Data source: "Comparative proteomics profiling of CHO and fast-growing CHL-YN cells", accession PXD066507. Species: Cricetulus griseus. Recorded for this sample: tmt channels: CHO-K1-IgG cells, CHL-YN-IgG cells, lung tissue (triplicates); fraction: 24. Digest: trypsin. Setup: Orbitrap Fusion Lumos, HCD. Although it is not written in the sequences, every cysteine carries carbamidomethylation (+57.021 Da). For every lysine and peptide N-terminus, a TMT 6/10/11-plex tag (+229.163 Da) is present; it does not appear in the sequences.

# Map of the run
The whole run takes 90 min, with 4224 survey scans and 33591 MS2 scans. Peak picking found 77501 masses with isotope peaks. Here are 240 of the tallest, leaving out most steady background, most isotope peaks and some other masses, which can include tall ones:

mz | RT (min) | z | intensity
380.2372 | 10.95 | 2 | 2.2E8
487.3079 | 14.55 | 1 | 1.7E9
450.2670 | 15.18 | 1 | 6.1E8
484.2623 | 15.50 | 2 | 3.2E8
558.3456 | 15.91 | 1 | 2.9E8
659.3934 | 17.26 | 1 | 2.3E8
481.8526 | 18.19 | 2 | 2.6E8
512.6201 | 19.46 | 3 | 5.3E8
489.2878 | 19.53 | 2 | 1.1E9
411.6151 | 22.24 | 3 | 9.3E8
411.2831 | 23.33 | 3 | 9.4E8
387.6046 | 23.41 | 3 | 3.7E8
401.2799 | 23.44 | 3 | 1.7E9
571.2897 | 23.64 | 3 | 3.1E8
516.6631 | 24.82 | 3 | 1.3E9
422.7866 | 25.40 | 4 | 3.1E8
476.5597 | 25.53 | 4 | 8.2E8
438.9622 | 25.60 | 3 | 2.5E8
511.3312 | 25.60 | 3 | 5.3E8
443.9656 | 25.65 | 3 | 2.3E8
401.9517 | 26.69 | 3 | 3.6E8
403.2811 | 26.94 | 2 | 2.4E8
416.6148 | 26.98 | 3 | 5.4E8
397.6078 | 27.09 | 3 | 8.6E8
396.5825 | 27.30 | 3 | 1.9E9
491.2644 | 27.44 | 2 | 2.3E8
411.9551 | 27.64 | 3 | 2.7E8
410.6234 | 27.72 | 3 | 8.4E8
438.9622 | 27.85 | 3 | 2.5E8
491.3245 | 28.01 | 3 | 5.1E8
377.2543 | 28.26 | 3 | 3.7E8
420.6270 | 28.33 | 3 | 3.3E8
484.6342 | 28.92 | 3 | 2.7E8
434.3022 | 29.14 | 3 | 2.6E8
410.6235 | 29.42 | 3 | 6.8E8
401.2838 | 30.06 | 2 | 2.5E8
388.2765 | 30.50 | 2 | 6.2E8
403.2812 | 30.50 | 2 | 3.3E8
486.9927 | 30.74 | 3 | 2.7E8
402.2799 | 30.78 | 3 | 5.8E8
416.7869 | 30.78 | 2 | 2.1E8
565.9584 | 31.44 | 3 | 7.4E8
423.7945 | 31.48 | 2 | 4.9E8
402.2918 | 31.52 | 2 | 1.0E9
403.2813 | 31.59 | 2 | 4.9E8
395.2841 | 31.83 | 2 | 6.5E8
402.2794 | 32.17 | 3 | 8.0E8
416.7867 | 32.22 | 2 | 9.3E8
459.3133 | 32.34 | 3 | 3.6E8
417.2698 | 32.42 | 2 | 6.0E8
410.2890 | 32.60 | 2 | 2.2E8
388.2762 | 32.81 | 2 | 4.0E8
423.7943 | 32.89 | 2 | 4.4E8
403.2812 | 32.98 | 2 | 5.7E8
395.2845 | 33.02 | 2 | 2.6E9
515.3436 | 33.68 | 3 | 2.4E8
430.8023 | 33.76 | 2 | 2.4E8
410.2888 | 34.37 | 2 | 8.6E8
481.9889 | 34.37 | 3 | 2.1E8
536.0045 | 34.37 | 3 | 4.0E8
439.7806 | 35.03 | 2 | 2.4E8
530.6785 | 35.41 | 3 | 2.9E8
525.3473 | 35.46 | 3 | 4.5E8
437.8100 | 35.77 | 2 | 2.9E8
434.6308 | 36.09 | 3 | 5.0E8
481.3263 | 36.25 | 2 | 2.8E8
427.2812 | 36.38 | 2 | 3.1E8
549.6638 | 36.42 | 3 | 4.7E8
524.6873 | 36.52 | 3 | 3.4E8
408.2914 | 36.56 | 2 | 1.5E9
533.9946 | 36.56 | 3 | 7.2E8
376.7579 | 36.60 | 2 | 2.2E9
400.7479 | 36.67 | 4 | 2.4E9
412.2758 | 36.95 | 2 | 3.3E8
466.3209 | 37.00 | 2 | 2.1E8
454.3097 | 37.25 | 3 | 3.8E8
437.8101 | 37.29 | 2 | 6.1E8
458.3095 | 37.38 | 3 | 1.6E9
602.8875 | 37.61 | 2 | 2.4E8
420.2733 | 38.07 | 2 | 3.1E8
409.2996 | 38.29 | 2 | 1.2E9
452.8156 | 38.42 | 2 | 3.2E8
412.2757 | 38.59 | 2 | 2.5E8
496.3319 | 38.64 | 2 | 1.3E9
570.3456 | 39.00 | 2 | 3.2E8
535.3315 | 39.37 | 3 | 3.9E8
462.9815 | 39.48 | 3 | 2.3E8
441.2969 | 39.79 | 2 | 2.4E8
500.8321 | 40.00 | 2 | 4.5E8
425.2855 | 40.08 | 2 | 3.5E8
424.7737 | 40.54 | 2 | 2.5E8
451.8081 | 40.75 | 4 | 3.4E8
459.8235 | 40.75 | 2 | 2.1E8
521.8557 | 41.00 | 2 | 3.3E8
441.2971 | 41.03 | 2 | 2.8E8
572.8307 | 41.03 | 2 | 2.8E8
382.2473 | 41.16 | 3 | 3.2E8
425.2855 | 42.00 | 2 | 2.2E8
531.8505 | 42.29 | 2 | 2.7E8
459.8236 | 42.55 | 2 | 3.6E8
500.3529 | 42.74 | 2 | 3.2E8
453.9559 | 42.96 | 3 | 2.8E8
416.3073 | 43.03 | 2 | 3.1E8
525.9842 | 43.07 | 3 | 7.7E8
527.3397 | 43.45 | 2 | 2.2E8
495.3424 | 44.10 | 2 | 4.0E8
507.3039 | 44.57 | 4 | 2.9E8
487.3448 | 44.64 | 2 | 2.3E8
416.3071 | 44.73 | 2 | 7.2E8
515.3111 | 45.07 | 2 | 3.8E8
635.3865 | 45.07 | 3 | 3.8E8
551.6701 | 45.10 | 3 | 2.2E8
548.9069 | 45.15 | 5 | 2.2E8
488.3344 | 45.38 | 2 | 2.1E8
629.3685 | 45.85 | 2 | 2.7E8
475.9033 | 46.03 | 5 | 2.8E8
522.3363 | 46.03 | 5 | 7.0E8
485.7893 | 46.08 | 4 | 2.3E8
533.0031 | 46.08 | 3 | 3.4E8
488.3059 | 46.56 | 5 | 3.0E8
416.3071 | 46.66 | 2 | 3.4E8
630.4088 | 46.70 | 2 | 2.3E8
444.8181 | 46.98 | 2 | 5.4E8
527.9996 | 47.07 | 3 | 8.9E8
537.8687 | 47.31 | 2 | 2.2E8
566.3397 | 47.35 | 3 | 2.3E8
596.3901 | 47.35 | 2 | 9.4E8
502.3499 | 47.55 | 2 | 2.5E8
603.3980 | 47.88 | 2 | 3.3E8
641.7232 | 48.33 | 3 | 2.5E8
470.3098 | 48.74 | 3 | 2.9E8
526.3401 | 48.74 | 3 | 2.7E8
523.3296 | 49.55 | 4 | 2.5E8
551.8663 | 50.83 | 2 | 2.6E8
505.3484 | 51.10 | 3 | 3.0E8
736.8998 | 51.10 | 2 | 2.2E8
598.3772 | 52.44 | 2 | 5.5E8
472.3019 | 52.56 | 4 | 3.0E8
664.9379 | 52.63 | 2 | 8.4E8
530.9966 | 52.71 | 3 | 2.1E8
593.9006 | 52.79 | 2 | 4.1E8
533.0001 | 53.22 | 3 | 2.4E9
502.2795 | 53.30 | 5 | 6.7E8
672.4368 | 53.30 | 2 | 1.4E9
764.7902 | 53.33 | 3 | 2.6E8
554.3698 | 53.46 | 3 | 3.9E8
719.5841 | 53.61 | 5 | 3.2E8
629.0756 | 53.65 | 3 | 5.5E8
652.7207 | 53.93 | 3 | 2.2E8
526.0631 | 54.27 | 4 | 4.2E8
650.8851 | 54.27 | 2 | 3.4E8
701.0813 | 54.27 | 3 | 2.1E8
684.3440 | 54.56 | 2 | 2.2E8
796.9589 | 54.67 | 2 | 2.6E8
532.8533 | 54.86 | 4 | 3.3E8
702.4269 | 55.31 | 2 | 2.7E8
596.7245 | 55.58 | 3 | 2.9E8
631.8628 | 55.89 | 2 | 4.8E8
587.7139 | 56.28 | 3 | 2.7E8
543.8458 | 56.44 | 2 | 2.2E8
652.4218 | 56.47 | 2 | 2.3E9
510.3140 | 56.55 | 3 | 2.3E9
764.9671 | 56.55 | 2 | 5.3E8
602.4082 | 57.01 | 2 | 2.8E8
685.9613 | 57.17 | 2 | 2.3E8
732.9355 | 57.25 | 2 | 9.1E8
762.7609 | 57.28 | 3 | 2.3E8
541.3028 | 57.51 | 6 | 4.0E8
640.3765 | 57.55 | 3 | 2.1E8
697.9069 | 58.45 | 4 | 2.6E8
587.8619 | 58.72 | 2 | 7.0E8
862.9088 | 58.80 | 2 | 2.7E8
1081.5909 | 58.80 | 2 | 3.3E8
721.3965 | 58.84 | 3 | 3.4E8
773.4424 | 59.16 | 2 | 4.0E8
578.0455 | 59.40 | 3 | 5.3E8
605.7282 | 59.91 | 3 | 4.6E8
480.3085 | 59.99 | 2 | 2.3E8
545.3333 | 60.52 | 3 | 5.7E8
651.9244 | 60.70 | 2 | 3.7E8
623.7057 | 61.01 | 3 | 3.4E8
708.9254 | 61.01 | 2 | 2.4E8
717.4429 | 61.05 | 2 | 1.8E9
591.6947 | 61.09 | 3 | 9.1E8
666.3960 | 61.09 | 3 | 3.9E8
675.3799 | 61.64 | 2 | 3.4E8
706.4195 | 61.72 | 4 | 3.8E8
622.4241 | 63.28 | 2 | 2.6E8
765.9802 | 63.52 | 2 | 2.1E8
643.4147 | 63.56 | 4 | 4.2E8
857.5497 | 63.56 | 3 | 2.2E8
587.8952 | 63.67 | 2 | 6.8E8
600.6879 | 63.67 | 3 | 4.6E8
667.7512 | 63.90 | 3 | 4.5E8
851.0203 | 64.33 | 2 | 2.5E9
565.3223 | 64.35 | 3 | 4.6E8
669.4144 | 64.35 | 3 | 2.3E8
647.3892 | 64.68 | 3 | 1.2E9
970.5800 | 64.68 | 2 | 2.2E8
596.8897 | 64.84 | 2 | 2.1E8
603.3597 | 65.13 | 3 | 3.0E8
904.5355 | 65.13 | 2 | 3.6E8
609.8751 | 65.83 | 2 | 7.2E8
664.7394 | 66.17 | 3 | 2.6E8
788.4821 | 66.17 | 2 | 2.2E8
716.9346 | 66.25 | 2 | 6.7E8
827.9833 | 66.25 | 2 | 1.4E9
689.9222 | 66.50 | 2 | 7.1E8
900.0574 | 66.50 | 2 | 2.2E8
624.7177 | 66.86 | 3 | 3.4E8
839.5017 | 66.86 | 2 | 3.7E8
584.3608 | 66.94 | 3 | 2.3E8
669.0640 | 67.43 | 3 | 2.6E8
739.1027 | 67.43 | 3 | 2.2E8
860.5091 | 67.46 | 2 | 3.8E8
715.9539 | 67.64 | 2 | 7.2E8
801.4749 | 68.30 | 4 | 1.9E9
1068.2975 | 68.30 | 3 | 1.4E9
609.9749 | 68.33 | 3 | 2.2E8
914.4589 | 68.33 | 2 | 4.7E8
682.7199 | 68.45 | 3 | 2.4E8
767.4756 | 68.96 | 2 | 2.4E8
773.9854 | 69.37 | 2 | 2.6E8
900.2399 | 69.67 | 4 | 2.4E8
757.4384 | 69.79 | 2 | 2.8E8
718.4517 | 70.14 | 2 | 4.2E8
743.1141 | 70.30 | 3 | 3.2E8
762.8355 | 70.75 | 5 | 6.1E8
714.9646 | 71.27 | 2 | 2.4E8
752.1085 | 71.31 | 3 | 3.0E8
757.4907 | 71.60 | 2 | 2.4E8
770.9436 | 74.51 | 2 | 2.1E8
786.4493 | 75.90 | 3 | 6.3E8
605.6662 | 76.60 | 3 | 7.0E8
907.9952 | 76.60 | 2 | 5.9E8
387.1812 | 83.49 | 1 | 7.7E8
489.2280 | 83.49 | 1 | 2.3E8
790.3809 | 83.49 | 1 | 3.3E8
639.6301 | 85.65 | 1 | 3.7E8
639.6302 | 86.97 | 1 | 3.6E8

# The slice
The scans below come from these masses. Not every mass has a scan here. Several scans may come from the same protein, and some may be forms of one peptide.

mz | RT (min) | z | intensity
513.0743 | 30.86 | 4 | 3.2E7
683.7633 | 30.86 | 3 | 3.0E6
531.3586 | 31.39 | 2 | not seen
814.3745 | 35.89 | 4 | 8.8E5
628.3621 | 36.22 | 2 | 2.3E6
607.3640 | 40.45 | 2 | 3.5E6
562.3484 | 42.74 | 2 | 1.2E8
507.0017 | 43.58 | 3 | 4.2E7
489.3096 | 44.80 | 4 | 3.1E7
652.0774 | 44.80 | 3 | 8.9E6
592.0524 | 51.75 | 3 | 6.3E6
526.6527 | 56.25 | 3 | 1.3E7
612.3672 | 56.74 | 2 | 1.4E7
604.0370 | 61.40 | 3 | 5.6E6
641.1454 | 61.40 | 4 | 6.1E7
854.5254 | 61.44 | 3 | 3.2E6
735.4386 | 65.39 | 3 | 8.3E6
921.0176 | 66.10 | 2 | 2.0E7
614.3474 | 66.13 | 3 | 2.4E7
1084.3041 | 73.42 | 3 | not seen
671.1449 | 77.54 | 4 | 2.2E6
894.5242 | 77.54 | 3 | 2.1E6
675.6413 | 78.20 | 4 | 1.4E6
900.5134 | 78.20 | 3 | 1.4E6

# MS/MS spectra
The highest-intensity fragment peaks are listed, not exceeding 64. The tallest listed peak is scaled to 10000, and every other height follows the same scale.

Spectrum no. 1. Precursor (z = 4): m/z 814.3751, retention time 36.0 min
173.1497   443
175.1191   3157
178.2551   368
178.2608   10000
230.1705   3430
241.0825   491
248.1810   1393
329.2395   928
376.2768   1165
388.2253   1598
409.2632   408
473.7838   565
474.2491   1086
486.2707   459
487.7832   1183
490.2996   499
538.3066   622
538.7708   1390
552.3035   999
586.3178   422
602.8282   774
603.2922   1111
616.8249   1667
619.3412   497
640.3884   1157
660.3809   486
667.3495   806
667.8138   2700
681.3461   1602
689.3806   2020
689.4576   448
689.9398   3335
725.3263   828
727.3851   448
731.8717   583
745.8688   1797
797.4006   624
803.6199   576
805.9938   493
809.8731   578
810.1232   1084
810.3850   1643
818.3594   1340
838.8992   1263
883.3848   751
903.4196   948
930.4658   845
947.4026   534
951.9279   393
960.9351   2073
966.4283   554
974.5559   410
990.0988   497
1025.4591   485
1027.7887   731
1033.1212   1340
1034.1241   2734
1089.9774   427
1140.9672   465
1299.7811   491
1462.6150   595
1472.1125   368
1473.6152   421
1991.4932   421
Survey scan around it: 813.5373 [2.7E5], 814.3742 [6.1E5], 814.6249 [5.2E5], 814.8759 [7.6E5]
Identified fragments: y1 at 175.1191 | y4 at 490.2996 | y5 at 619.3412 | y6²⁺ at 388.2253 | y8²⁺ at 474.2491 | y9²⁺ at 538.7708 | y10²⁺ at 603.2922 | y11²⁺ at 667.8138 | y12²⁺ at 725.3263 | y14²⁺ at 818.3594 | y16²⁺ at 947.4026 | y19²⁺ at 1140.9672 | b4 at 974.5559 | b4²⁺ at 487.7832 | b5²⁺ at 552.3035 | b6²⁺ at 616.8249 | b7²⁺ at 681.3461 | b8²⁺ at 745.8688 | b9²⁺ at 810.3850 | b10²⁺ at 838.8992 | b11²⁺ at 903.4196 | b12²⁺ at 960.9351 | b13²⁺ at 1025.4591 | b14²⁺ at 1089.9774 | y8-NH3 at 930.4658 | b12-H2O²⁺ at 951.9279 | precursor-H2O⁴⁺ at 809.8731 | precursor-NH3⁴⁺ at 810.1232 | whole tag at 230.1705
Peptide call: EKEEEEEEEGEDEEEGDRETTIR (secure, 99%)
From: Periodic tryptophan protein 2 homolog (Pwp2, A0A8C2QLU6)

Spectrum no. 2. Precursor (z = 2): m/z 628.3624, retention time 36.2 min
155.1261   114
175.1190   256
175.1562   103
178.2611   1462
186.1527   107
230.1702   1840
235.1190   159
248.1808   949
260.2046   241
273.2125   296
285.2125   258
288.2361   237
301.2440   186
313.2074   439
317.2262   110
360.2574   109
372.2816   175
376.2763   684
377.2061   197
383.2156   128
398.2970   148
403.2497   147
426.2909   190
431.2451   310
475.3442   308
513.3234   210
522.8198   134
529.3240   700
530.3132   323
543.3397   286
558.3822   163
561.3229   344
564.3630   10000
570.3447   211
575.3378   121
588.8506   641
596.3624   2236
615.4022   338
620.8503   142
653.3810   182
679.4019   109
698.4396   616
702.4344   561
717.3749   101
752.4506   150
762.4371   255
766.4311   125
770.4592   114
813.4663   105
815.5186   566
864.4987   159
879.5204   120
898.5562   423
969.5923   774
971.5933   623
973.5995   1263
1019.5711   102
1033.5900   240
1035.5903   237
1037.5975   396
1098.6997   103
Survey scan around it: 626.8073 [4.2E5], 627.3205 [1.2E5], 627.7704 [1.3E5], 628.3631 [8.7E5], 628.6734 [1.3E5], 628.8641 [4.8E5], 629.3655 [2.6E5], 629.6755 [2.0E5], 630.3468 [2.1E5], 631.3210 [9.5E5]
Identified fragments: y1 at 376.2763 | y2 at 475.3442 | y4 at 679.4019 | y5 at 766.4311 | y6 at 879.5204 | b1 at 377.2061 | y3-CH4SO at 558.3822 | y4-CH4SO at 615.4022 | y5-CH4SO at 702.4344 | y6-CH4SO at 815.5186 | b2-CH4SO at 426.2909 | b3-CH4SO at 513.3234 | b4-CH4SO at 570.3447 | precursor-CH4SO²⁺ at 596.3624 | whole tag at 230.1702
Peptide call: M(ox)LSGM(ox)VK (probable, 90%)
From: Lysine--tRNA ligase (KARS1, P37879)

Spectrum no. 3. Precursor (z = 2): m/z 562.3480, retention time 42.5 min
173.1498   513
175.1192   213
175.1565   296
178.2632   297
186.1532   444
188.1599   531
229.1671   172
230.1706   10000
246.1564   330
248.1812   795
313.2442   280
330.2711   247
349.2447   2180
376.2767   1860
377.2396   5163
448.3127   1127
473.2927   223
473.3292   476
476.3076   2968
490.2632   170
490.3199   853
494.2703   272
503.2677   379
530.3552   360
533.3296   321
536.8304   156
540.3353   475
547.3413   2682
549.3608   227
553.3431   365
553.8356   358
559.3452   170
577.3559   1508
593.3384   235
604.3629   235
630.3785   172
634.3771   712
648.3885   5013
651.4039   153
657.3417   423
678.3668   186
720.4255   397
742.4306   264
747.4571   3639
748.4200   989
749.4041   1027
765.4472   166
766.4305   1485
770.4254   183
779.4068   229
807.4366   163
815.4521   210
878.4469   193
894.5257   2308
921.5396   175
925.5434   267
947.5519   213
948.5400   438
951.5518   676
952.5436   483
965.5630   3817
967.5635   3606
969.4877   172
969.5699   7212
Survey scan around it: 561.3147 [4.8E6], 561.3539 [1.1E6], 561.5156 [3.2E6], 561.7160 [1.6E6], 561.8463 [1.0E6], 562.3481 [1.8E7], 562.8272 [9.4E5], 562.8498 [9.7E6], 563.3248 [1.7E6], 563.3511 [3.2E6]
Identified fragments: y1 at 376.2767 | y4 at 577.3559 | y6 at 747.4571 | b1 at 377.2396 | b2 at 490.3199 | b3 at 547.3413 | b4 at 634.3771 | b6 at 748.4200 | y3-NH3 at 473.2927 | y4-H2O at 559.3452 | a1 at 349.2447 | a6 at 720.4255 | precursor-H2O²⁺ at 553.3431 | precursor-NH3²⁺ at 553.8356 | whole tag at 230.1706
Peptide call: FLGSGGK (probable, 85%); alternatively anything else (outside chance, 15%)
From: Procollagen-lysine,2-oxoglutarate 5-dioxygenase 1-like protein (H671_2g6096, A0A061IE62)

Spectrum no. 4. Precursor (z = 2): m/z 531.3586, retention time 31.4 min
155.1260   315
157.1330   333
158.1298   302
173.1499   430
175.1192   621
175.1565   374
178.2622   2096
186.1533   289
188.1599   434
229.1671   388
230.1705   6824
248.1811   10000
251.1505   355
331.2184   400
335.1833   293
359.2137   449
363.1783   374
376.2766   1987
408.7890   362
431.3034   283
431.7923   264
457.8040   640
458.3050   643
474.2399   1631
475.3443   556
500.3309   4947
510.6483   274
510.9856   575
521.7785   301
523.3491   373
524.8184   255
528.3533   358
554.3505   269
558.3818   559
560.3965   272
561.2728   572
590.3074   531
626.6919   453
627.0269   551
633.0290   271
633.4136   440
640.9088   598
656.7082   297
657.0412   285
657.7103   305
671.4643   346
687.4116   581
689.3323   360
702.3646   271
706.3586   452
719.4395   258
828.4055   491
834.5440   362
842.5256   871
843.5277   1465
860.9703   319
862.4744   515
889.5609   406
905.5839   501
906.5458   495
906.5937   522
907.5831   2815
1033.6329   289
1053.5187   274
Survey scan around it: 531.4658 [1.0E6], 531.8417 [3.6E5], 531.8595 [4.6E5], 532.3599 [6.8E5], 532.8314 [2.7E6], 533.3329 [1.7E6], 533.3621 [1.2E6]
Identified fragments: none made
Peptide call: no confident match

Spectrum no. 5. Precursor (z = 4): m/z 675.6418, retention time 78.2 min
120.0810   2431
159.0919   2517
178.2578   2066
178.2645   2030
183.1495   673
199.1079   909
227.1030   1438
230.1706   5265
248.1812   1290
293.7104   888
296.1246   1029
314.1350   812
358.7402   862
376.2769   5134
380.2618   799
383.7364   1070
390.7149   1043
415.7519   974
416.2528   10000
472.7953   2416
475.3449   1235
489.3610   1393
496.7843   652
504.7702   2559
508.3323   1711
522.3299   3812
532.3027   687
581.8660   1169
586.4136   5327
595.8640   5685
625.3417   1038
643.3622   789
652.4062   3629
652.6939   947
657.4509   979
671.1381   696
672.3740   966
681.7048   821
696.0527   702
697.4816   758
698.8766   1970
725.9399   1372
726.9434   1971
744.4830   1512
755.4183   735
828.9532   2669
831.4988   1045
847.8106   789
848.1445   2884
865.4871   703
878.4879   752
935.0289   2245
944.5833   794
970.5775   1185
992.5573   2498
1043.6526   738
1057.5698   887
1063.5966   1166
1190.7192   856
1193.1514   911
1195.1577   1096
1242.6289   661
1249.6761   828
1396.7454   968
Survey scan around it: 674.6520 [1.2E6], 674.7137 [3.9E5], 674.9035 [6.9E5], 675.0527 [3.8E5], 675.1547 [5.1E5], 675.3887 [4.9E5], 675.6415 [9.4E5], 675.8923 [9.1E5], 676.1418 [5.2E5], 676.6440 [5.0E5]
Identified fragments: y1 at 376.2769 | y2 at 489.3610 | y3 at 586.4136 | y3²⁺ at 293.7104 | y4 at 657.4509 | y5 at 744.4830 | y7 at 992.5573 | y7²⁺ at 496.7843 | y8 at 1063.5966 | y8²⁺ at 532.3027 | y9 at 1249.6761 | y9²⁺ at 625.3417 | y10 at 1396.7454 | y10²⁺ at 698.8766 | y11²⁺ at 755.4183 | y12²⁺ at 828.9532 | y13²⁺ at 878.4879 | y14²⁺ at 935.0289 | b2²⁺ at 358.7402 | b3 at 831.4988 | b3²⁺ at 416.2528 | b4 at 944.5833 | b4²⁺ at 472.7953 | b5 at 1043.6526 | b5²⁺ at 522.3299 | b6 at 1190.7192 | b6²⁺ at 595.8640 | b7²⁺ at 652.4062 | b8²⁺ at 725.9399 | b14²⁺ at 1057.5698 | precursor-H2O⁴⁺ at 671.1381 | immonium F at 120.0810 | immonium W at 159.0919 | whole tag at 230.1706
Peptide call: KEDLVFIFWAPESAPLK + a sodium ion in place of a proton (+21.982 Da) (site open) (probable, 90%)
From: Cofilin 1, non-muscle (Cfl1, G3IDM2)

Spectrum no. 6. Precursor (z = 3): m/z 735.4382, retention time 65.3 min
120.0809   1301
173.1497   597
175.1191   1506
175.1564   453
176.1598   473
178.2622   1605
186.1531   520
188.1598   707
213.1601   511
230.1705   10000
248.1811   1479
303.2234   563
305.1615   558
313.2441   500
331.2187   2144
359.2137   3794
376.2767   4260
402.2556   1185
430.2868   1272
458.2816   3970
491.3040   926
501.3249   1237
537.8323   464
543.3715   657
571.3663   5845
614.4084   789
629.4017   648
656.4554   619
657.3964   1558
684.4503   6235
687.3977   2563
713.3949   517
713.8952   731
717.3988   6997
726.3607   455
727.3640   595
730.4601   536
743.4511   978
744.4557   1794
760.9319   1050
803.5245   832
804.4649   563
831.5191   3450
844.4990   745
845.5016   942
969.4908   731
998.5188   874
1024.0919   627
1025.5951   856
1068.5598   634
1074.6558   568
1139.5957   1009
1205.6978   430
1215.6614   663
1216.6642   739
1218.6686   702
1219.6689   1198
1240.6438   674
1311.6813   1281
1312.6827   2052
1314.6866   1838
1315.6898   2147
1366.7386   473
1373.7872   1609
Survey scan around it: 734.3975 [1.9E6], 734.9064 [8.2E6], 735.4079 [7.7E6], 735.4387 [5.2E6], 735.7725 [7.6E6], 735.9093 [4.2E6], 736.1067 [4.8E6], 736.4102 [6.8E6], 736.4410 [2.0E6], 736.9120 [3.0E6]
Identified fragments: y1 at 376.2767 | y2 at 491.3040 | y4 at 717.3988 | y5 at 1074.6558 | y5²⁺ at 537.8323 | y6 at 1205.6978 | y8 at 1373.7872 | y8²⁺ at 687.3977 | y9²⁺ at 760.9319 | b1 at 359.2137 | b2 at 458.2816 | b3 at 571.3663 | b4 at 684.4503 | b5 at 831.5191 | b9²⁺ at 744.4557 | a1 at 331.2187 | a2 at 430.2868 | a3 at 543.3715 | a4 at 656.4554 | a5 at 803.5245 | internal-VL at 213.1601 | internal-PAMK at 657.3964 | immonium F at 120.0809 | whole tag at 230.1705
Peptide call: EVLLFPAMKPEDK (secure, 99%)
From: Lysine--tRNA ligase (KARS1, P37879)
Likely also present: TAVLETMTAFR [z=2] - y1 at 175.1191 | b2 at 402.2556 | b3 at 501.3249 | b4 at 614.4084 | y6 at 726.3607 | b5 at 743.4511 | b6 at 844.4990

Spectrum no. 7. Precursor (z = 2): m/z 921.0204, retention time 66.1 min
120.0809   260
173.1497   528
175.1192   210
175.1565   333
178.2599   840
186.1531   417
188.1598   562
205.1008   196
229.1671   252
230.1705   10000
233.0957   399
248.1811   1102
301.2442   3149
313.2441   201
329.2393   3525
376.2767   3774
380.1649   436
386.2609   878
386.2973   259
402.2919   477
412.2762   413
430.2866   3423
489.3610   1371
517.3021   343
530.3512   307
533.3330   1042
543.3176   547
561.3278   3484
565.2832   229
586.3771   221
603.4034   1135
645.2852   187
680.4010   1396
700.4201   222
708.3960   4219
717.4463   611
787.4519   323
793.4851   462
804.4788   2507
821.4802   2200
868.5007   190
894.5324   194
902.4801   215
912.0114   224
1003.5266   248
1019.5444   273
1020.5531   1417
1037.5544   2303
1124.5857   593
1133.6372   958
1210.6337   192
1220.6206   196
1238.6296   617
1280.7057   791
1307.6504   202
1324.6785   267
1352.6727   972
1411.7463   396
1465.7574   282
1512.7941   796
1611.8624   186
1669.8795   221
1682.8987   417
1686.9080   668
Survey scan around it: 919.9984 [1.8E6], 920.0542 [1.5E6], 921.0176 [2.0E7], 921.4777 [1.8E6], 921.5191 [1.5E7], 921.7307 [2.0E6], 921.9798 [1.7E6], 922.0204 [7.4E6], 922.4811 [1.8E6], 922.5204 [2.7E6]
Identified fragments: y1 at 376.2767 | y2 at 489.3610 | y3 at 603.4034 | y4 at 717.4463 | y5 at 804.4788 | y7 at 1020.5531 | y8 at 1133.6372 | y9 at 1280.7057 | y10 at 1411.7463 | y11 at 1512.7941 | b1 at 329.2393 | b2 at 430.2866 | b3 at 561.3278 | b4 at 708.3960 | b5 at 821.4802 | b7 at 1037.5544 | b8 at 1124.5857 | b9 at 1238.6296 | b10 at 1352.6727 | b11 at 1465.7574 | y3-NH3 at 586.3771 | y4-NH3 at 700.4201 | y5-NH3 at 787.4519 | y6-NH3 at 902.4801 | y7-NH3 at 1003.5266 | b2-H2O at 412.2762 | b3-H2O at 543.3176 | b7-H2O at 1019.5444 | b9-H2O at 1220.6206 | a1 at 301.2442 | a2 at 402.2919 | a3 at 533.3330 | a4 at 680.4010 | a5 at 793.4851 | a9 at 1210.6337 | a10 at 1324.6785 | precursor-H2O²⁺ at 912.0114 | internal-TM-CO at 205.1008 | internal-TM at 233.0957 | internal-TMF at 380.1649 | immonium F at 120.0809 | whole tag at 230.1705
Peptide call: VTMFLTDSNNIK (secure, 99%)
From: Lysine--tRNA ligase (KARS1, P37879)

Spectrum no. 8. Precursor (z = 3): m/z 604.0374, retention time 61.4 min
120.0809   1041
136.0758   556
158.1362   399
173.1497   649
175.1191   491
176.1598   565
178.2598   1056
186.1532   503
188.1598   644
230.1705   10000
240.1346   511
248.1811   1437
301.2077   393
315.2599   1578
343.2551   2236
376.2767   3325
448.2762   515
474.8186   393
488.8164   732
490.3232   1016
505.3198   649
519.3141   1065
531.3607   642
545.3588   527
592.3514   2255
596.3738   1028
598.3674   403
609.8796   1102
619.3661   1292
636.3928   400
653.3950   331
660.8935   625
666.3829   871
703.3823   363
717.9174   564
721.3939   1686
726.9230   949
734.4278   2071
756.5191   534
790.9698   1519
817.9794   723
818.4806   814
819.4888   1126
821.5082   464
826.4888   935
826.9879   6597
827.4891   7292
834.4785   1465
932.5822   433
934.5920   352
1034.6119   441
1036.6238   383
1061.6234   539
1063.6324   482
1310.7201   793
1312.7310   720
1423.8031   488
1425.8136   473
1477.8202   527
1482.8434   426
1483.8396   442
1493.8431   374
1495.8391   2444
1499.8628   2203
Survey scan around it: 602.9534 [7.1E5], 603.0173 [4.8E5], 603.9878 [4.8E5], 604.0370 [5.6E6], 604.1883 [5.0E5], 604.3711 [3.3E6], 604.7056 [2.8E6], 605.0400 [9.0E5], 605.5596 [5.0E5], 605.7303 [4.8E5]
Identified fragments: y1 at 376.2767 | y2 at 505.3198 | y3 at 592.3514 | y4 at 721.3939 | y5 at 834.4785 | y6²⁺ at 596.3738 | y7²⁺ at 660.8935 | y8²⁺ at 734.4278 | b1 at 343.2551 | b2 at 490.3232 | b3 at 619.3661 | b4²⁺ at 488.8164 | b5²⁺ at 545.3588 | b6²⁺ at 609.8796 | b7²⁺ at 653.3950 | b8²⁺ at 717.9174 | y4-H2O at 703.3823 | a1 at 315.2599 | precursor-NH3³⁺ at 598.3674 | immonium F at 120.0809 | whole tag at 230.1705
Peptide call: LFEKLESEK (secure, 99%)
From: Alpha-parvin isoform X1 (Parva, A0A8C2QGY3)

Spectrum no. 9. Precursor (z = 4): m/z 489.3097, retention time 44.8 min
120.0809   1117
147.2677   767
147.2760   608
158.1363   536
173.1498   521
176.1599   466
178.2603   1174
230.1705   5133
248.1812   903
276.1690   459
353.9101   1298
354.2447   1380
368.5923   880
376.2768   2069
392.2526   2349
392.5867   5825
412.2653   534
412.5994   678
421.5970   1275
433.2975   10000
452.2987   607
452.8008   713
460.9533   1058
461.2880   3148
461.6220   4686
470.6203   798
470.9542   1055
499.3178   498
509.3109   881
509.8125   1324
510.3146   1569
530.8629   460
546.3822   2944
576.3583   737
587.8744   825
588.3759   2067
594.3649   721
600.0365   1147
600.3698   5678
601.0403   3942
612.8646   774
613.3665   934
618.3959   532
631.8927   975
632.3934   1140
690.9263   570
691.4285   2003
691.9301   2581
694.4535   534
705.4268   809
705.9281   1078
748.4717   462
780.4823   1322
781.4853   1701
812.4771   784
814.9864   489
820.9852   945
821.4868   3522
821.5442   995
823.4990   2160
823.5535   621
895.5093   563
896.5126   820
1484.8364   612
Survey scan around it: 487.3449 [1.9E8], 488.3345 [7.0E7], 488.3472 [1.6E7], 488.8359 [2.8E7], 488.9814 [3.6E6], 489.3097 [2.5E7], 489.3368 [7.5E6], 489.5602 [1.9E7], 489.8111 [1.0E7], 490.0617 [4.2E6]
Identified fragments: y1 at 376.2768 | y2 at 433.2975 | y3 at 546.3822 | y5 at 780.4823 | y6 at 895.5093 | b3³⁺ at 353.9101 | b4²⁺ at 587.8744 | b4³⁺ at 392.2526 | immonium F at 120.0809 | whole tag at 230.1705 | b3³⁺ isotope at 354.2447
Peptide call: KKDDSFLGK (secure, 99%)
From: Alpha-parvin isoform X1 (Parva, A0A8C2QGY3)

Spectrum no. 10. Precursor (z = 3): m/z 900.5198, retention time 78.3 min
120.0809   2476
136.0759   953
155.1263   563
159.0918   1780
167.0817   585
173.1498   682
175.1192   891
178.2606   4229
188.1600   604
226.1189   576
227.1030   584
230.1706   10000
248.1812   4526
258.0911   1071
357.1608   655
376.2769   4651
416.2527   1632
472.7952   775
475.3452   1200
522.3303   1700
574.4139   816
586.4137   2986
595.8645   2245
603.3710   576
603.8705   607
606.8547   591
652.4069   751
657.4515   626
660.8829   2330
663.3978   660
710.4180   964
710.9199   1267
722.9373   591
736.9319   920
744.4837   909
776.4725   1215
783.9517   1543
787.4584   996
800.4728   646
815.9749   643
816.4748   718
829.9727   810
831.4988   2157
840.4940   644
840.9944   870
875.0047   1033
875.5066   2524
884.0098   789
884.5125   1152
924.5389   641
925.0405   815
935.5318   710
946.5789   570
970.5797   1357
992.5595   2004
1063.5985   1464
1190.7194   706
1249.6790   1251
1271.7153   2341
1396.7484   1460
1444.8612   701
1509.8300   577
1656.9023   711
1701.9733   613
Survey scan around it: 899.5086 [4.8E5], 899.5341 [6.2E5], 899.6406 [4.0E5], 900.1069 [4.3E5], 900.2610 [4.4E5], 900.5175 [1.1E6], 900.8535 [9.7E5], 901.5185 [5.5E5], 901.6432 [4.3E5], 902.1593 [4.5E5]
The same neutral mass as scan 5, in a different charge state and at about the same time. The peaks in common include that scan's y1, y3, y4, y5, y7, y8, y9 and y10.
Identified fragments: y1 at 376.2769 | y3 at 586.4137 | y4 at 657.4515 | y5 at 744.4837 | y7 at 992.5595 | y8 at 1063.5985 | y9 at 1249.6790 | y10 at 1396.7484 | y11 at 1509.8300 | y12 at 1656.9023 | b3 at 831.4988 | b3²⁺ at 416.2527 | b4²⁺ at 472.7952 | b5²⁺ at 522.3303 | b6 at 1190.7194 | b6²⁺ at 595.8645 | b7²⁺ at 652.4069 | immonium F at 120.0809 | immonium W at 159.0918 | whole tag at 230.1706
Peptide call: KEDLVFIFWAPESAPLK with a sodium ion in place of a proton (+21.982 Da); the site is not settled (probable, 90%)
From: Cofilin 1, non-muscle (Cfl1, G3IDM2)

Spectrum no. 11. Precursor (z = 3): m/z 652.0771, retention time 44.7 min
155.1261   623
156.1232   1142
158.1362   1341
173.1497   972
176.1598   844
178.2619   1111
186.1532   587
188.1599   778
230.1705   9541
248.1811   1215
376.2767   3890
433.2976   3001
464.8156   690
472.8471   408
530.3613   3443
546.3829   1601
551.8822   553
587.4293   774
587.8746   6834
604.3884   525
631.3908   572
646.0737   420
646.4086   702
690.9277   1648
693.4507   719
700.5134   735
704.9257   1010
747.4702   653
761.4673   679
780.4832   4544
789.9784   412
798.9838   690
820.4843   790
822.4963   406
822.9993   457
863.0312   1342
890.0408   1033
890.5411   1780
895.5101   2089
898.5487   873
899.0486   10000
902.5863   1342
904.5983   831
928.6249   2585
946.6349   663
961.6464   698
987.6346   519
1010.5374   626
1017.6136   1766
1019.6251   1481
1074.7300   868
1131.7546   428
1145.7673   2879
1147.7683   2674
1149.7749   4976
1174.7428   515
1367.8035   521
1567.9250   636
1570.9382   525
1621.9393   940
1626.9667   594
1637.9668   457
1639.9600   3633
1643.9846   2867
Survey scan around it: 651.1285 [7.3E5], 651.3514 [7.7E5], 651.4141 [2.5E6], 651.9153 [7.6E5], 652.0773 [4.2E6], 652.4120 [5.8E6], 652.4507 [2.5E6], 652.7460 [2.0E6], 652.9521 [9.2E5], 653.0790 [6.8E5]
The same neutral mass as scan 9, in a different charge state and at about the same time. The peaks in common include that scan's b4²⁺, y1, y2, y3, y5 and y6.
Identified fragments: y1 at 376.2767 | y2 at 433.2976 | y3 at 546.3829 | y4 at 693.4507 | y5 at 780.4832 | y6 at 895.5101 | y7 at 1010.5374 | y8 at 1367.8035 | b1 at 587.4293 | b2²⁺ at 472.8471 | b3²⁺ at 530.3613 | b4 at 1174.7428 | b4²⁺ at 587.8746 | b5²⁺ at 631.3908 | b6²⁺ at 704.9257 | b7²⁺ at 761.4673 | b8²⁺ at 789.9784 | precursor-H2O³⁺ at 646.0737 | precursor-NH3³⁺ at 646.4086 | whole tag at 230.1705
Peptide call: KKDDSFLGK (secure, 99%)
From: Alpha-parvin isoform X1 (Parva, A0A8C2QGY3)

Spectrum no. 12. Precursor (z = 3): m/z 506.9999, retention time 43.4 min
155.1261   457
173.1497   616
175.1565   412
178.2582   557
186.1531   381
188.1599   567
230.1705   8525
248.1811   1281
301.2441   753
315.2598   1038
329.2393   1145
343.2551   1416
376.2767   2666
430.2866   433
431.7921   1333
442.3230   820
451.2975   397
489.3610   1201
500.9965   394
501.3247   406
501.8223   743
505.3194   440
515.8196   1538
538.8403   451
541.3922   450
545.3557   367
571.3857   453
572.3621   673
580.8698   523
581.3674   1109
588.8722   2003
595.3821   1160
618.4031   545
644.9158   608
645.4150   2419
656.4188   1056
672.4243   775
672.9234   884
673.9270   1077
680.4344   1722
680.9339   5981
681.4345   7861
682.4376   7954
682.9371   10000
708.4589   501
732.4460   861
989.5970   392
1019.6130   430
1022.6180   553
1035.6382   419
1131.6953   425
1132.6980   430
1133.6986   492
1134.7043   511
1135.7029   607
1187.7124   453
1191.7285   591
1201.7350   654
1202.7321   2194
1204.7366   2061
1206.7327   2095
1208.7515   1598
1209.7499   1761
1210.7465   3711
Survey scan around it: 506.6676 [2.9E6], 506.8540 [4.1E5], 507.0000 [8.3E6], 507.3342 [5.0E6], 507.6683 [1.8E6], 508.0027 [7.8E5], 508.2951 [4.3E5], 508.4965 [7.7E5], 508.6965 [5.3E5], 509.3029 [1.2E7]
Identified fragments: y1 at 376.2767 | y2 at 489.3610 | y3 at 618.4031 | y4 at 732.4460 | y5²⁺ at 545.3557 | y6²⁺ at 588.8722 | b1 at 343.2551 | b2 at 430.2866 | b4²⁺ at 451.2975 | b5²⁺ at 515.8196 | b6²⁺ at 572.3621 | a1 at 315.2598 | precursor-H2O³⁺ at 500.9965 | precursor-NH3³⁺ at 501.3247 | whole tag at 230.1705
Peptide call: LSKNELK (probable, 90%)
From: Lysine--tRNA ligase (KARS1, P37879)

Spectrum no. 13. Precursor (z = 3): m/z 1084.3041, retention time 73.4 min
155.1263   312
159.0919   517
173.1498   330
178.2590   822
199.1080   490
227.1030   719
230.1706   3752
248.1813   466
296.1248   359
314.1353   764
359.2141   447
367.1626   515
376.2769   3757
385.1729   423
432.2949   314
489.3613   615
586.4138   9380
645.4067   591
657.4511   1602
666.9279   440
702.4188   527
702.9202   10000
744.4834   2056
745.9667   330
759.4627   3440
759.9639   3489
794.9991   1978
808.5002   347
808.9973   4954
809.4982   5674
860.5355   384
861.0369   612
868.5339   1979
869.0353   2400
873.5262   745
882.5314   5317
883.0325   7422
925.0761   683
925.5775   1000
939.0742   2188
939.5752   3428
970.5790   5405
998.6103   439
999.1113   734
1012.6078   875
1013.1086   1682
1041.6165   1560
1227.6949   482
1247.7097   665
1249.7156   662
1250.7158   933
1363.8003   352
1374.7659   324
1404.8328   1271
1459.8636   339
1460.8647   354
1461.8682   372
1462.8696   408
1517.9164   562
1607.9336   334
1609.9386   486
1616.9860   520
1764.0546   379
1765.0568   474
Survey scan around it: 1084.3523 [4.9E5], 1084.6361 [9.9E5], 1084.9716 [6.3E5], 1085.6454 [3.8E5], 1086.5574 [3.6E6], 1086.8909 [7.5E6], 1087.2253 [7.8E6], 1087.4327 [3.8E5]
Relative to scan 5, this peptide measures about 551.35 Da heavier. Recurring here: scan 5's y1, y2, y3, y4 and y5.
Identified fragments: y1 at 376.2769 | y2 at 489.3613 | y3 at 586.4138 | y4 at 657.4511 | y5 at 744.4834 | y6 at 873.5262 | y7 at 970.5790 | y8 at 1041.6165 | y9 at 1227.6949 | y10 at 1374.7659 | b1 at 359.2141 | b5²⁺ at 645.4067 | b6 at 1404.8328 | b6²⁺ at 702.9202 | b7 at 1517.9164 | b7²⁺ at 759.4627 | b8 at 1616.9860 | b8²⁺ at 808.9973 | b9 at 1764.0546 | b9²⁺ at 882.5314 | b10²⁺ at 939.0742 | b11²⁺ at 1012.6078 | internal-PE-CO at 199.1080 | internal-PE at 227.1030 | internal-PES-H2O at 296.1248 | internal-PES at 314.1353 | internal-APES at 385.1729 | immonium W at 159.0919 | whole tag at 230.1706 | b7²⁺ isotope at 759.9639 | b8²⁺ isotope at 809.4982 | b9²⁺ isotope at 883.0325 | b10²⁺ isotope at 939.5752 | b11²⁺ isotope at 1013.1086 | b9 isotope at 1765.0568
Peptide call: ESKKEDLVFIFWAPESAPLK (secure, 99%)
From: Cofilin 1, non-muscle (Cfl1, G3IDM2)

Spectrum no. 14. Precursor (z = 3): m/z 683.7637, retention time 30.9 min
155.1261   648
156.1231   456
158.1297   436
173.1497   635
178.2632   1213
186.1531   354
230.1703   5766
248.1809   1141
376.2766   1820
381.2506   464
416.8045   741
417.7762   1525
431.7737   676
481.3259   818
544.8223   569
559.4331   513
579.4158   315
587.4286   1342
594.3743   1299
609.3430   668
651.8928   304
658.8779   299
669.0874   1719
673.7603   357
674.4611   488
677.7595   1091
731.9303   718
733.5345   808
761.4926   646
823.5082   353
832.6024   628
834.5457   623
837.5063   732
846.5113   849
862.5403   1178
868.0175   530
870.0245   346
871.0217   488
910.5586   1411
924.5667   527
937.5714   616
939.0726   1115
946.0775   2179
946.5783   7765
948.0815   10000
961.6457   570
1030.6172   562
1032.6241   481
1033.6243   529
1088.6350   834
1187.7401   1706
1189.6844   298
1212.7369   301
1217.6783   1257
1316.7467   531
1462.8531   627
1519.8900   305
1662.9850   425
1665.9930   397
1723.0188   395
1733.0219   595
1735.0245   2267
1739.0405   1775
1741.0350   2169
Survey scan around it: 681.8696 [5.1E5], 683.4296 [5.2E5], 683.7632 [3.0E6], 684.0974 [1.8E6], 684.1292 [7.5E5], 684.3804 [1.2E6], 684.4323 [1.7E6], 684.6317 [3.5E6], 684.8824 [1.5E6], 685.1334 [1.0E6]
Identified fragments: y1 at 376.2766 | y2 at 733.5345 | y3 at 832.6024 | y3²⁺ at 416.8045 | y4 at 961.6457 | y4²⁺ at 481.3259 | y6 at 1187.7401 | y6²⁺ at 594.3743 | y9 at 1462.8531 | y9²⁺ at 731.9303 | b1 at 587.4286 | b2 at 674.4611 | b3 at 761.4926 | b3²⁺ at 381.2506 | b4 at 862.5403 | b4²⁺ at 431.7737 | b6 at 1088.6350 | b6²⁺ at 544.8223 | b7 at 1217.6783 | b7²⁺ at 609.3430 | b8 at 1316.7467 | b8²⁺ at 658.8779 | b9²⁺ at 837.5063 | a1 at 559.4331 | a4 at 834.5457 | a7 at 1189.6844 | precursor-H2O³⁺ at 677.7595 | whole tag at 230.1703
Peptide call: KSSTPEEVKK (secure, 99%)
From: Cofilin 1, non-muscle (Cfl1, G3IDM2)

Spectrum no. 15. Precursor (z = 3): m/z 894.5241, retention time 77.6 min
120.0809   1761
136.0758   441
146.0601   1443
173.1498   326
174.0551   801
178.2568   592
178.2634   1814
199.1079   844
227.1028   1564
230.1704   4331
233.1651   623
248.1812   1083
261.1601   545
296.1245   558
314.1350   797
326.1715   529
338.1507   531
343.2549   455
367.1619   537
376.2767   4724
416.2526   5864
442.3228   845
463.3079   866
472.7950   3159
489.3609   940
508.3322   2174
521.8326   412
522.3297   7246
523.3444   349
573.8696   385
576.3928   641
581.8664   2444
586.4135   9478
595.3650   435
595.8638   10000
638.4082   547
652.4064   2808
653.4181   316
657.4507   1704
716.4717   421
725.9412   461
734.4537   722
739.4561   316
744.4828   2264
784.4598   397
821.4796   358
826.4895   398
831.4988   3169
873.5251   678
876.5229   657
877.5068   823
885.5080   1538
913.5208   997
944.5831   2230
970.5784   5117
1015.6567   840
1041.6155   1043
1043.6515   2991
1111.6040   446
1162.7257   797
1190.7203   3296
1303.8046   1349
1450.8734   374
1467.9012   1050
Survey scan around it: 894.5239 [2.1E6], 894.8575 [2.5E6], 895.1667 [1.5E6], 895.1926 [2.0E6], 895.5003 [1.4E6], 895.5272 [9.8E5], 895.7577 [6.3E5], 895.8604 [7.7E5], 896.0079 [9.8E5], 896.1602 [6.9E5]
Against scan 10, this peptide measures about 17.99 Da lighter. The peaks in common include scan 10's b5²⁺, b6, b6²⁺, b7²⁺, y1, y3, y4 and y5.
Identified fragments: y1 at 376.2767 | y2 at 489.3609 | y3 at 586.4135 | y4 at 657.4507 | y5 at 744.4828 | y6 at 873.5251 | y7 at 970.5784 | y8 at 1041.6155 | b2 at 716.4717 | b3 at 831.4988 | b3²⁺ at 416.2526 | b4 at 944.5831 | b4²⁺ at 472.7950 | b5 at 1043.6515 | b5²⁺ at 522.3297 | b6 at 1190.7203 | b6²⁺ at 595.8638 | b7 at 1303.8046 | b7²⁺ at 652.4064 | b8 at 1450.8734 | b8²⁺ at 725.9412 | a5 at 1015.6567 | a6 at 1162.7257 | internal-PE-CO at 199.1079 | internal-PE at 227.1028 | internal-FI-CO at 233.1651 | internal-FI at 261.1601 | internal-PES-H2O at 296.1245 | internal-PES at 314.1350 | internal-FW(kyn) at 338.1507 | immonium F at 120.0809 | whole tag at 230.1704
Peptide call: KEDLVFIFW(kyn)APESAPLK (probable, 90%)
From: Cofilin 1, non-muscle (Cfl1, G3IDM2)

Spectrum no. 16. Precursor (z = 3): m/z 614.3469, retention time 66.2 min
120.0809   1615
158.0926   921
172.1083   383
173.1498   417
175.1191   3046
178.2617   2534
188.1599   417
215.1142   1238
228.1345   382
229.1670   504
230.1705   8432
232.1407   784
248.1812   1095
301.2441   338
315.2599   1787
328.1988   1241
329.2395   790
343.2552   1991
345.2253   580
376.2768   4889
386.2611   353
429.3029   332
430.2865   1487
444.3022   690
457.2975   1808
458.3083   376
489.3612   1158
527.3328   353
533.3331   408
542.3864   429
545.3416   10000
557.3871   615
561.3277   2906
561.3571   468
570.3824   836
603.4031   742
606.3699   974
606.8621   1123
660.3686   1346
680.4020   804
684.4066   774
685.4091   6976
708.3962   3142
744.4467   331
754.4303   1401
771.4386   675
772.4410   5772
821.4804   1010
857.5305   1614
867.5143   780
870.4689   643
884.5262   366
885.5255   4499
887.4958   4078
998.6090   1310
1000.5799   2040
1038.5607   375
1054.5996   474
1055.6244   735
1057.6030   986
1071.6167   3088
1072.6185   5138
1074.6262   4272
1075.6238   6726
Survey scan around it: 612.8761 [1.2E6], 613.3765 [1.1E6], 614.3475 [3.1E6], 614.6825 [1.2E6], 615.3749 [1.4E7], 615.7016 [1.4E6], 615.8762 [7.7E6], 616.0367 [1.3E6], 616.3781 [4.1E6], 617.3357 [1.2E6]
Same neutral mass as scan 7, in a different charge state and at about the same time. The peaks in common include scan 7's b1, b2, b3, b4, b5, y1, y2 and y3.
Identified fragments: y1 at 376.2768 | y2 at 489.3612 | y3 at 603.4031 | b1 at 329.2395 | b2 at 430.2865 | b3 at 561.3277 | b4 at 708.3962 | b5 at 821.4804 | a1 at 301.2441 | a3 at 533.3331 | a4 at 680.4020 | immonium F at 120.0809 | whole tag at 230.1705
Peptide call: VTMFLTDSNNIK (secure, 99%)
From: Lysine--tRNA ligase (KARS1, P37879)

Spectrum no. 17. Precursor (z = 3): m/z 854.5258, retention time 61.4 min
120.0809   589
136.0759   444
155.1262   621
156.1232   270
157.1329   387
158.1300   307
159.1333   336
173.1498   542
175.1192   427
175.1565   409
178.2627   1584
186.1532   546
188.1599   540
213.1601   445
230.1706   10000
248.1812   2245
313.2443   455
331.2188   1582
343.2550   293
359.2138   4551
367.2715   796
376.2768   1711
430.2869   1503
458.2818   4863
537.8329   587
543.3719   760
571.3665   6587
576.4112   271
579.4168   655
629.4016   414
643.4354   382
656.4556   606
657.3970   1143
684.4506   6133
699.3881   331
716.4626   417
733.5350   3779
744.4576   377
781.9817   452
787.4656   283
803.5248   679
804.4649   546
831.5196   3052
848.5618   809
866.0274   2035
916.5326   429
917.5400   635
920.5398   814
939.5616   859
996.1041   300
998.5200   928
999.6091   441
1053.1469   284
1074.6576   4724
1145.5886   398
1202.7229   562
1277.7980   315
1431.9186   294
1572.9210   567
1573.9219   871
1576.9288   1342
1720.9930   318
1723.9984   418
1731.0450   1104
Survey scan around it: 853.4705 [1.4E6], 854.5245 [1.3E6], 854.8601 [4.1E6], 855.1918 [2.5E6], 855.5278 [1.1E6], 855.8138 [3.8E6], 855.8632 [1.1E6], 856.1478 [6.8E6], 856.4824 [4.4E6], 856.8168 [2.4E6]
Against scan 6, this peptide measures about 357.26 Da heavier. Shared peaks include that scan's b1, b2, b3, b4, b5, b9²⁺ and y1. Moved by the same mass, divided by the ion's charge: scan 6's y2 to 848.5618 (y3 here), y4 to 1074.6576 (y5 here), y5 to 1431.9186 (y6 here), y5²⁺ to 716.4626 (y6²⁺ here), y8 to 1731.0450 (y9 here).
Identified fragments: y1 at 376.2768 | y2 at 733.5350 | y2²⁺ at 367.2715 | y3 at 848.5618 | y5 at 1074.6576 | y5²⁺ at 537.8329 | y6 at 1431.9186 | y6²⁺ at 716.4626 | y7²⁺ at 781.9817 | y9 at 1731.0450 | y9²⁺ at 866.0274 | y10²⁺ at 939.5616 | y11²⁺ at 996.1041 | b1 at 359.2138 | b2 at 458.2818 | b3 at 571.3665 | b4 at 684.4506 | b5 at 831.5196 | b7 at 999.6091 | b9²⁺ at 744.4576 | a1 at 331.2188 | a2 at 430.2869 | a3 at 543.3719 | a4 at 656.4556 | a5 at 803.5248 | internal-VL at 213.1601 | internal-PAMK at 657.3970 | internal-KPED at 699.3881 | immonium F at 120.0809 | whole tag at 230.1706
Peptide call: EVLLFPAMKPEDKK (secure, 99%)
From: Lysine--tRNA ligase (KARS1, P37879)

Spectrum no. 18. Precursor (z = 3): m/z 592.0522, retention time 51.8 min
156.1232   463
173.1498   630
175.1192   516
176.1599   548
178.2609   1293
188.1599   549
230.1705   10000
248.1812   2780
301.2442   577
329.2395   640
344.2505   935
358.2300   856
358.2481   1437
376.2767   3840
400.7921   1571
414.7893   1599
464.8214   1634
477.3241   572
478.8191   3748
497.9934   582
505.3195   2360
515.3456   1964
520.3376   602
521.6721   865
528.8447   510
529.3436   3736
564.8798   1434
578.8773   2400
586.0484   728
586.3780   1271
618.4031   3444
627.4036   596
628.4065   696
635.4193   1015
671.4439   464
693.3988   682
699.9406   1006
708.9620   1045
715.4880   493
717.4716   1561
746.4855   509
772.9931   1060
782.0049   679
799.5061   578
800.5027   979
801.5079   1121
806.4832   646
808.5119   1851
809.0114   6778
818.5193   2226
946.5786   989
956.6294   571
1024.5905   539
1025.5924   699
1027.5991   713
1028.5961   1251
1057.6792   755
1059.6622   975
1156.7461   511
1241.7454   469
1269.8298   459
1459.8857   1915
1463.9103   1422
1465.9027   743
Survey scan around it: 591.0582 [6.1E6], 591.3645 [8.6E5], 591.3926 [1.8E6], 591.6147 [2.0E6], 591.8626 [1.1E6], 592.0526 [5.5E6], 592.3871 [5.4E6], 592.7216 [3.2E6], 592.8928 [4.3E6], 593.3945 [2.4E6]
Identified fragments: y1 at 376.2767 | y2 at 505.3195 | y3 at 618.4031 | y4 at 717.4716 | y5 at 818.5193 | y6 at 946.5786 | y7 at 1059.6622 | y8²⁺ at 708.9620 | b1 at 358.2300 | b2 at 715.4880 | b2²⁺ at 358.2481 | b3²⁺ at 414.7893 | b4 at 956.6294 | b4²⁺ at 478.8191 | b5 at 1057.6792 | b5²⁺ at 529.3436 | b6 at 1156.7461 | b6²⁺ at 578.8773 | b7 at 1269.8298 | b7²⁺ at 635.4193 | b8²⁺ at 699.9406 | y5-H2O at 800.5027 | b5-H2O²⁺ at 520.3376 | precursor-H2O³⁺ at 586.0484 | precursor-NH3³⁺ at 586.3780 | whole tag at 230.1705
Peptide call: QKLQTVLEK (secure, 99%)
From: Alpha-parvin isoform X1 (Parva, A0A8C2QGY3)

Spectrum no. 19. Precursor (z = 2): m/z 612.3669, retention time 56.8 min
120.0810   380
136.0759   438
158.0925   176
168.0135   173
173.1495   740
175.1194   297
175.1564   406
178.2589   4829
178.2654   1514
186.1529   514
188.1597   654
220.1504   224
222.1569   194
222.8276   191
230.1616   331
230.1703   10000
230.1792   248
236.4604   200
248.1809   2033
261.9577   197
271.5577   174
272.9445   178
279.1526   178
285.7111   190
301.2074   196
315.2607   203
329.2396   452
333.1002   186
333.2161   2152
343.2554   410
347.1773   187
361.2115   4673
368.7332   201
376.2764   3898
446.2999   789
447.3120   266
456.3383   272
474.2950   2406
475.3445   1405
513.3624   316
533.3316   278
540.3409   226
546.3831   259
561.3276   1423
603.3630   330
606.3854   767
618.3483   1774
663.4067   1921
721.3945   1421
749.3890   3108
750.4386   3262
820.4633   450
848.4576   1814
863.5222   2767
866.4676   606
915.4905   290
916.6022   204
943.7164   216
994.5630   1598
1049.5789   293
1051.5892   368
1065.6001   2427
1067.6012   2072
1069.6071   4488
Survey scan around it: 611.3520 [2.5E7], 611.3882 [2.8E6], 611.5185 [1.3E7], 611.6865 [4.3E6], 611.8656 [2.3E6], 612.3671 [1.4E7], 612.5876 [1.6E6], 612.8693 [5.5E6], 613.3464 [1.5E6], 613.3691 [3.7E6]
Identified fragments: y1 at 376.2764 | y2 at 475.3445 | y3 at 606.3854 | y4 at 663.4067 | y5 at 750.4386 | y6 at 863.5222 | b1 at 361.2115 | b2 at 474.2950 | b3 at 561.3276 | b4 at 618.3483 | b5 at 749.3890 | b6 at 848.4576 | a1 at 333.2161 | a2 at 446.2999 | a3 at 533.3316 | a5 at 721.3945 | a6 at 820.4633 | precursor-H2O²⁺ at 603.3630 | whole tag at 230.1703
Peptide call: MLSGMVK (secure, 99%)
From: Lysine--tRNA ligase (KARS1, P37879)

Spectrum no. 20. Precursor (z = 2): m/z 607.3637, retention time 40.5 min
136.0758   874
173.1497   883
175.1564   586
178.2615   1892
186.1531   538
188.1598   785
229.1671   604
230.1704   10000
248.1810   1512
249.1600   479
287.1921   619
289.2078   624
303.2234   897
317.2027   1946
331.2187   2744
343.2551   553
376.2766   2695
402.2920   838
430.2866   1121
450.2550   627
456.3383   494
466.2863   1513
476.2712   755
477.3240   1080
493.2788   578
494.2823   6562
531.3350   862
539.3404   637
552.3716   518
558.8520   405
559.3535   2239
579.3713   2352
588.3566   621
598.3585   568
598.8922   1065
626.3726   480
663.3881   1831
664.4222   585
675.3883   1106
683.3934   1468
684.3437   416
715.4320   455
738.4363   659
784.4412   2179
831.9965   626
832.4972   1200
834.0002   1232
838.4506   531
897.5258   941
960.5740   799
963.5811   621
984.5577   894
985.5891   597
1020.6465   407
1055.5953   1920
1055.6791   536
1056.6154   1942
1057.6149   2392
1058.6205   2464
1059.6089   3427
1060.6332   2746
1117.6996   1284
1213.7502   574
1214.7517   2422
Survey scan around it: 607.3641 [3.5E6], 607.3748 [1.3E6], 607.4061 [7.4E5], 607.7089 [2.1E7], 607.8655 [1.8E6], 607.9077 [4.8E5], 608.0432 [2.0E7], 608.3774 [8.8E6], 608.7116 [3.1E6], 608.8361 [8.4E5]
Identified fragments: y1 at 376.2766 | y2 at 539.3404 | y3 at 626.3726 | y4 at 683.3934 | y5 at 784.4412 | y6 at 897.5258 | b1 at 317.2027 | b2 at 430.2866 | b3 at 531.3350 | b4 at 588.3566 | b5 at 675.3883 | b6 at 838.4506 | a1 at 289.2078 | a2 at 402.2920 | precursor-H2O²⁺ at 598.3585 | immonium Y at 136.0758 | whole tag at 230.1704
Peptide call: SITGSYK (secure, 99%)
From: Lysine--tRNA ligase (KARS1, P37879)
Likely also present: TYIPPKGETK [z=3] - y2 at 477.3240 | b2 at 494.2823 | y4 at 663.3881 | y5 at 1020.6465 | y6 at 1117.6996 | y7 at 1214.7517

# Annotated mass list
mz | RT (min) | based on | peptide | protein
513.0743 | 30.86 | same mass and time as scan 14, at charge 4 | KSSTPEEVKK | Cfl1
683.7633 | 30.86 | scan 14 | KSSTPEEVKK | Cfl1
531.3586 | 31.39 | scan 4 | not assigned | -
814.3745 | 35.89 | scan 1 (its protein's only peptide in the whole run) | EKEEEEEEEGEDEEEGDRETTIR | Pwp2 (rests on one peptide)
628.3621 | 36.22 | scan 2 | M(ox)LSGM(ox)VK | KARS1
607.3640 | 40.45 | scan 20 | SITGSYK | KARS1
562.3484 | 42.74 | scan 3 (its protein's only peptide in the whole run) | FLGSGGK | Procollagen-lysine,2-oxoglutarate 5-dioxygenase 1-like protein (A0A061IE62) (rests on one peptide)
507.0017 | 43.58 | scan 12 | LSKNELK | KARS1
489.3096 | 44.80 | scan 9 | KKDDSFLGK | Parva
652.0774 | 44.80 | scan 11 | KKDDSFLGK | Parva
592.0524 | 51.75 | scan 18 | QKLQTVLEK | Parva
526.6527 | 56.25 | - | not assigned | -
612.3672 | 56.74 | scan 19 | MLSGMVK | KARS1
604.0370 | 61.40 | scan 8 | LFEKLESEK | Parva
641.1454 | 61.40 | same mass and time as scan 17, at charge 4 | EVLLFPAMKPEDKK | KARS1
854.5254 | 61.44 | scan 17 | EVLLFPAMKPEDKK | KARS1
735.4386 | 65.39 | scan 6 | EVLLFPAMKPEDK | KARS1
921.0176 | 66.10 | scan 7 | VTMFLTDSNNIK | KARS1
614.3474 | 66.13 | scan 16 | VTMFLTDSNNIK | KARS1
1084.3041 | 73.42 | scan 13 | ESKKEDLVFIFWAPESAPLK | Cfl1
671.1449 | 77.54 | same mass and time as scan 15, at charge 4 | KEDLVFIFW(kyn)APESAPLK | Cfl1
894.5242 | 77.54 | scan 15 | KEDLVFIFW(kyn)APESAPLK | Cfl1
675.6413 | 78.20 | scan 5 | KEDLVFIFWAPESAPLK, carrying a sodium ion in place of a proton (+21.982 Da) at an undetermined site | Cfl1
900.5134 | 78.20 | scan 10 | KEDLVFIFWAPESAPLK plus a sodium ion in place of a proton (+21.982 Da), site not determined | Cfl1

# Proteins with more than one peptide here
- Scans 2, 6, 7, 12, 16, 17, 19 and 20: 6 peptides of Lysine--tRNA ligase (KARS1, P37879). These scans cover residues 17-23, 357-370 and 554-579 of its 597 residues.
- Scans 5, 10, 13, 14 and 15: 3 peptides of Cofilin 1, non-muscle (Cfl1, G3IDM2). These scans cover residues 22-31 and 93-112 of its 166 residues.
- Scans 8, 9, 11 and 18: 3 peptides of Alpha-parvin isoform X1 (Parva, A0A8C2QGY3). These scans cover residues 24-32, 132-140 and 155-163 of its 372 residues.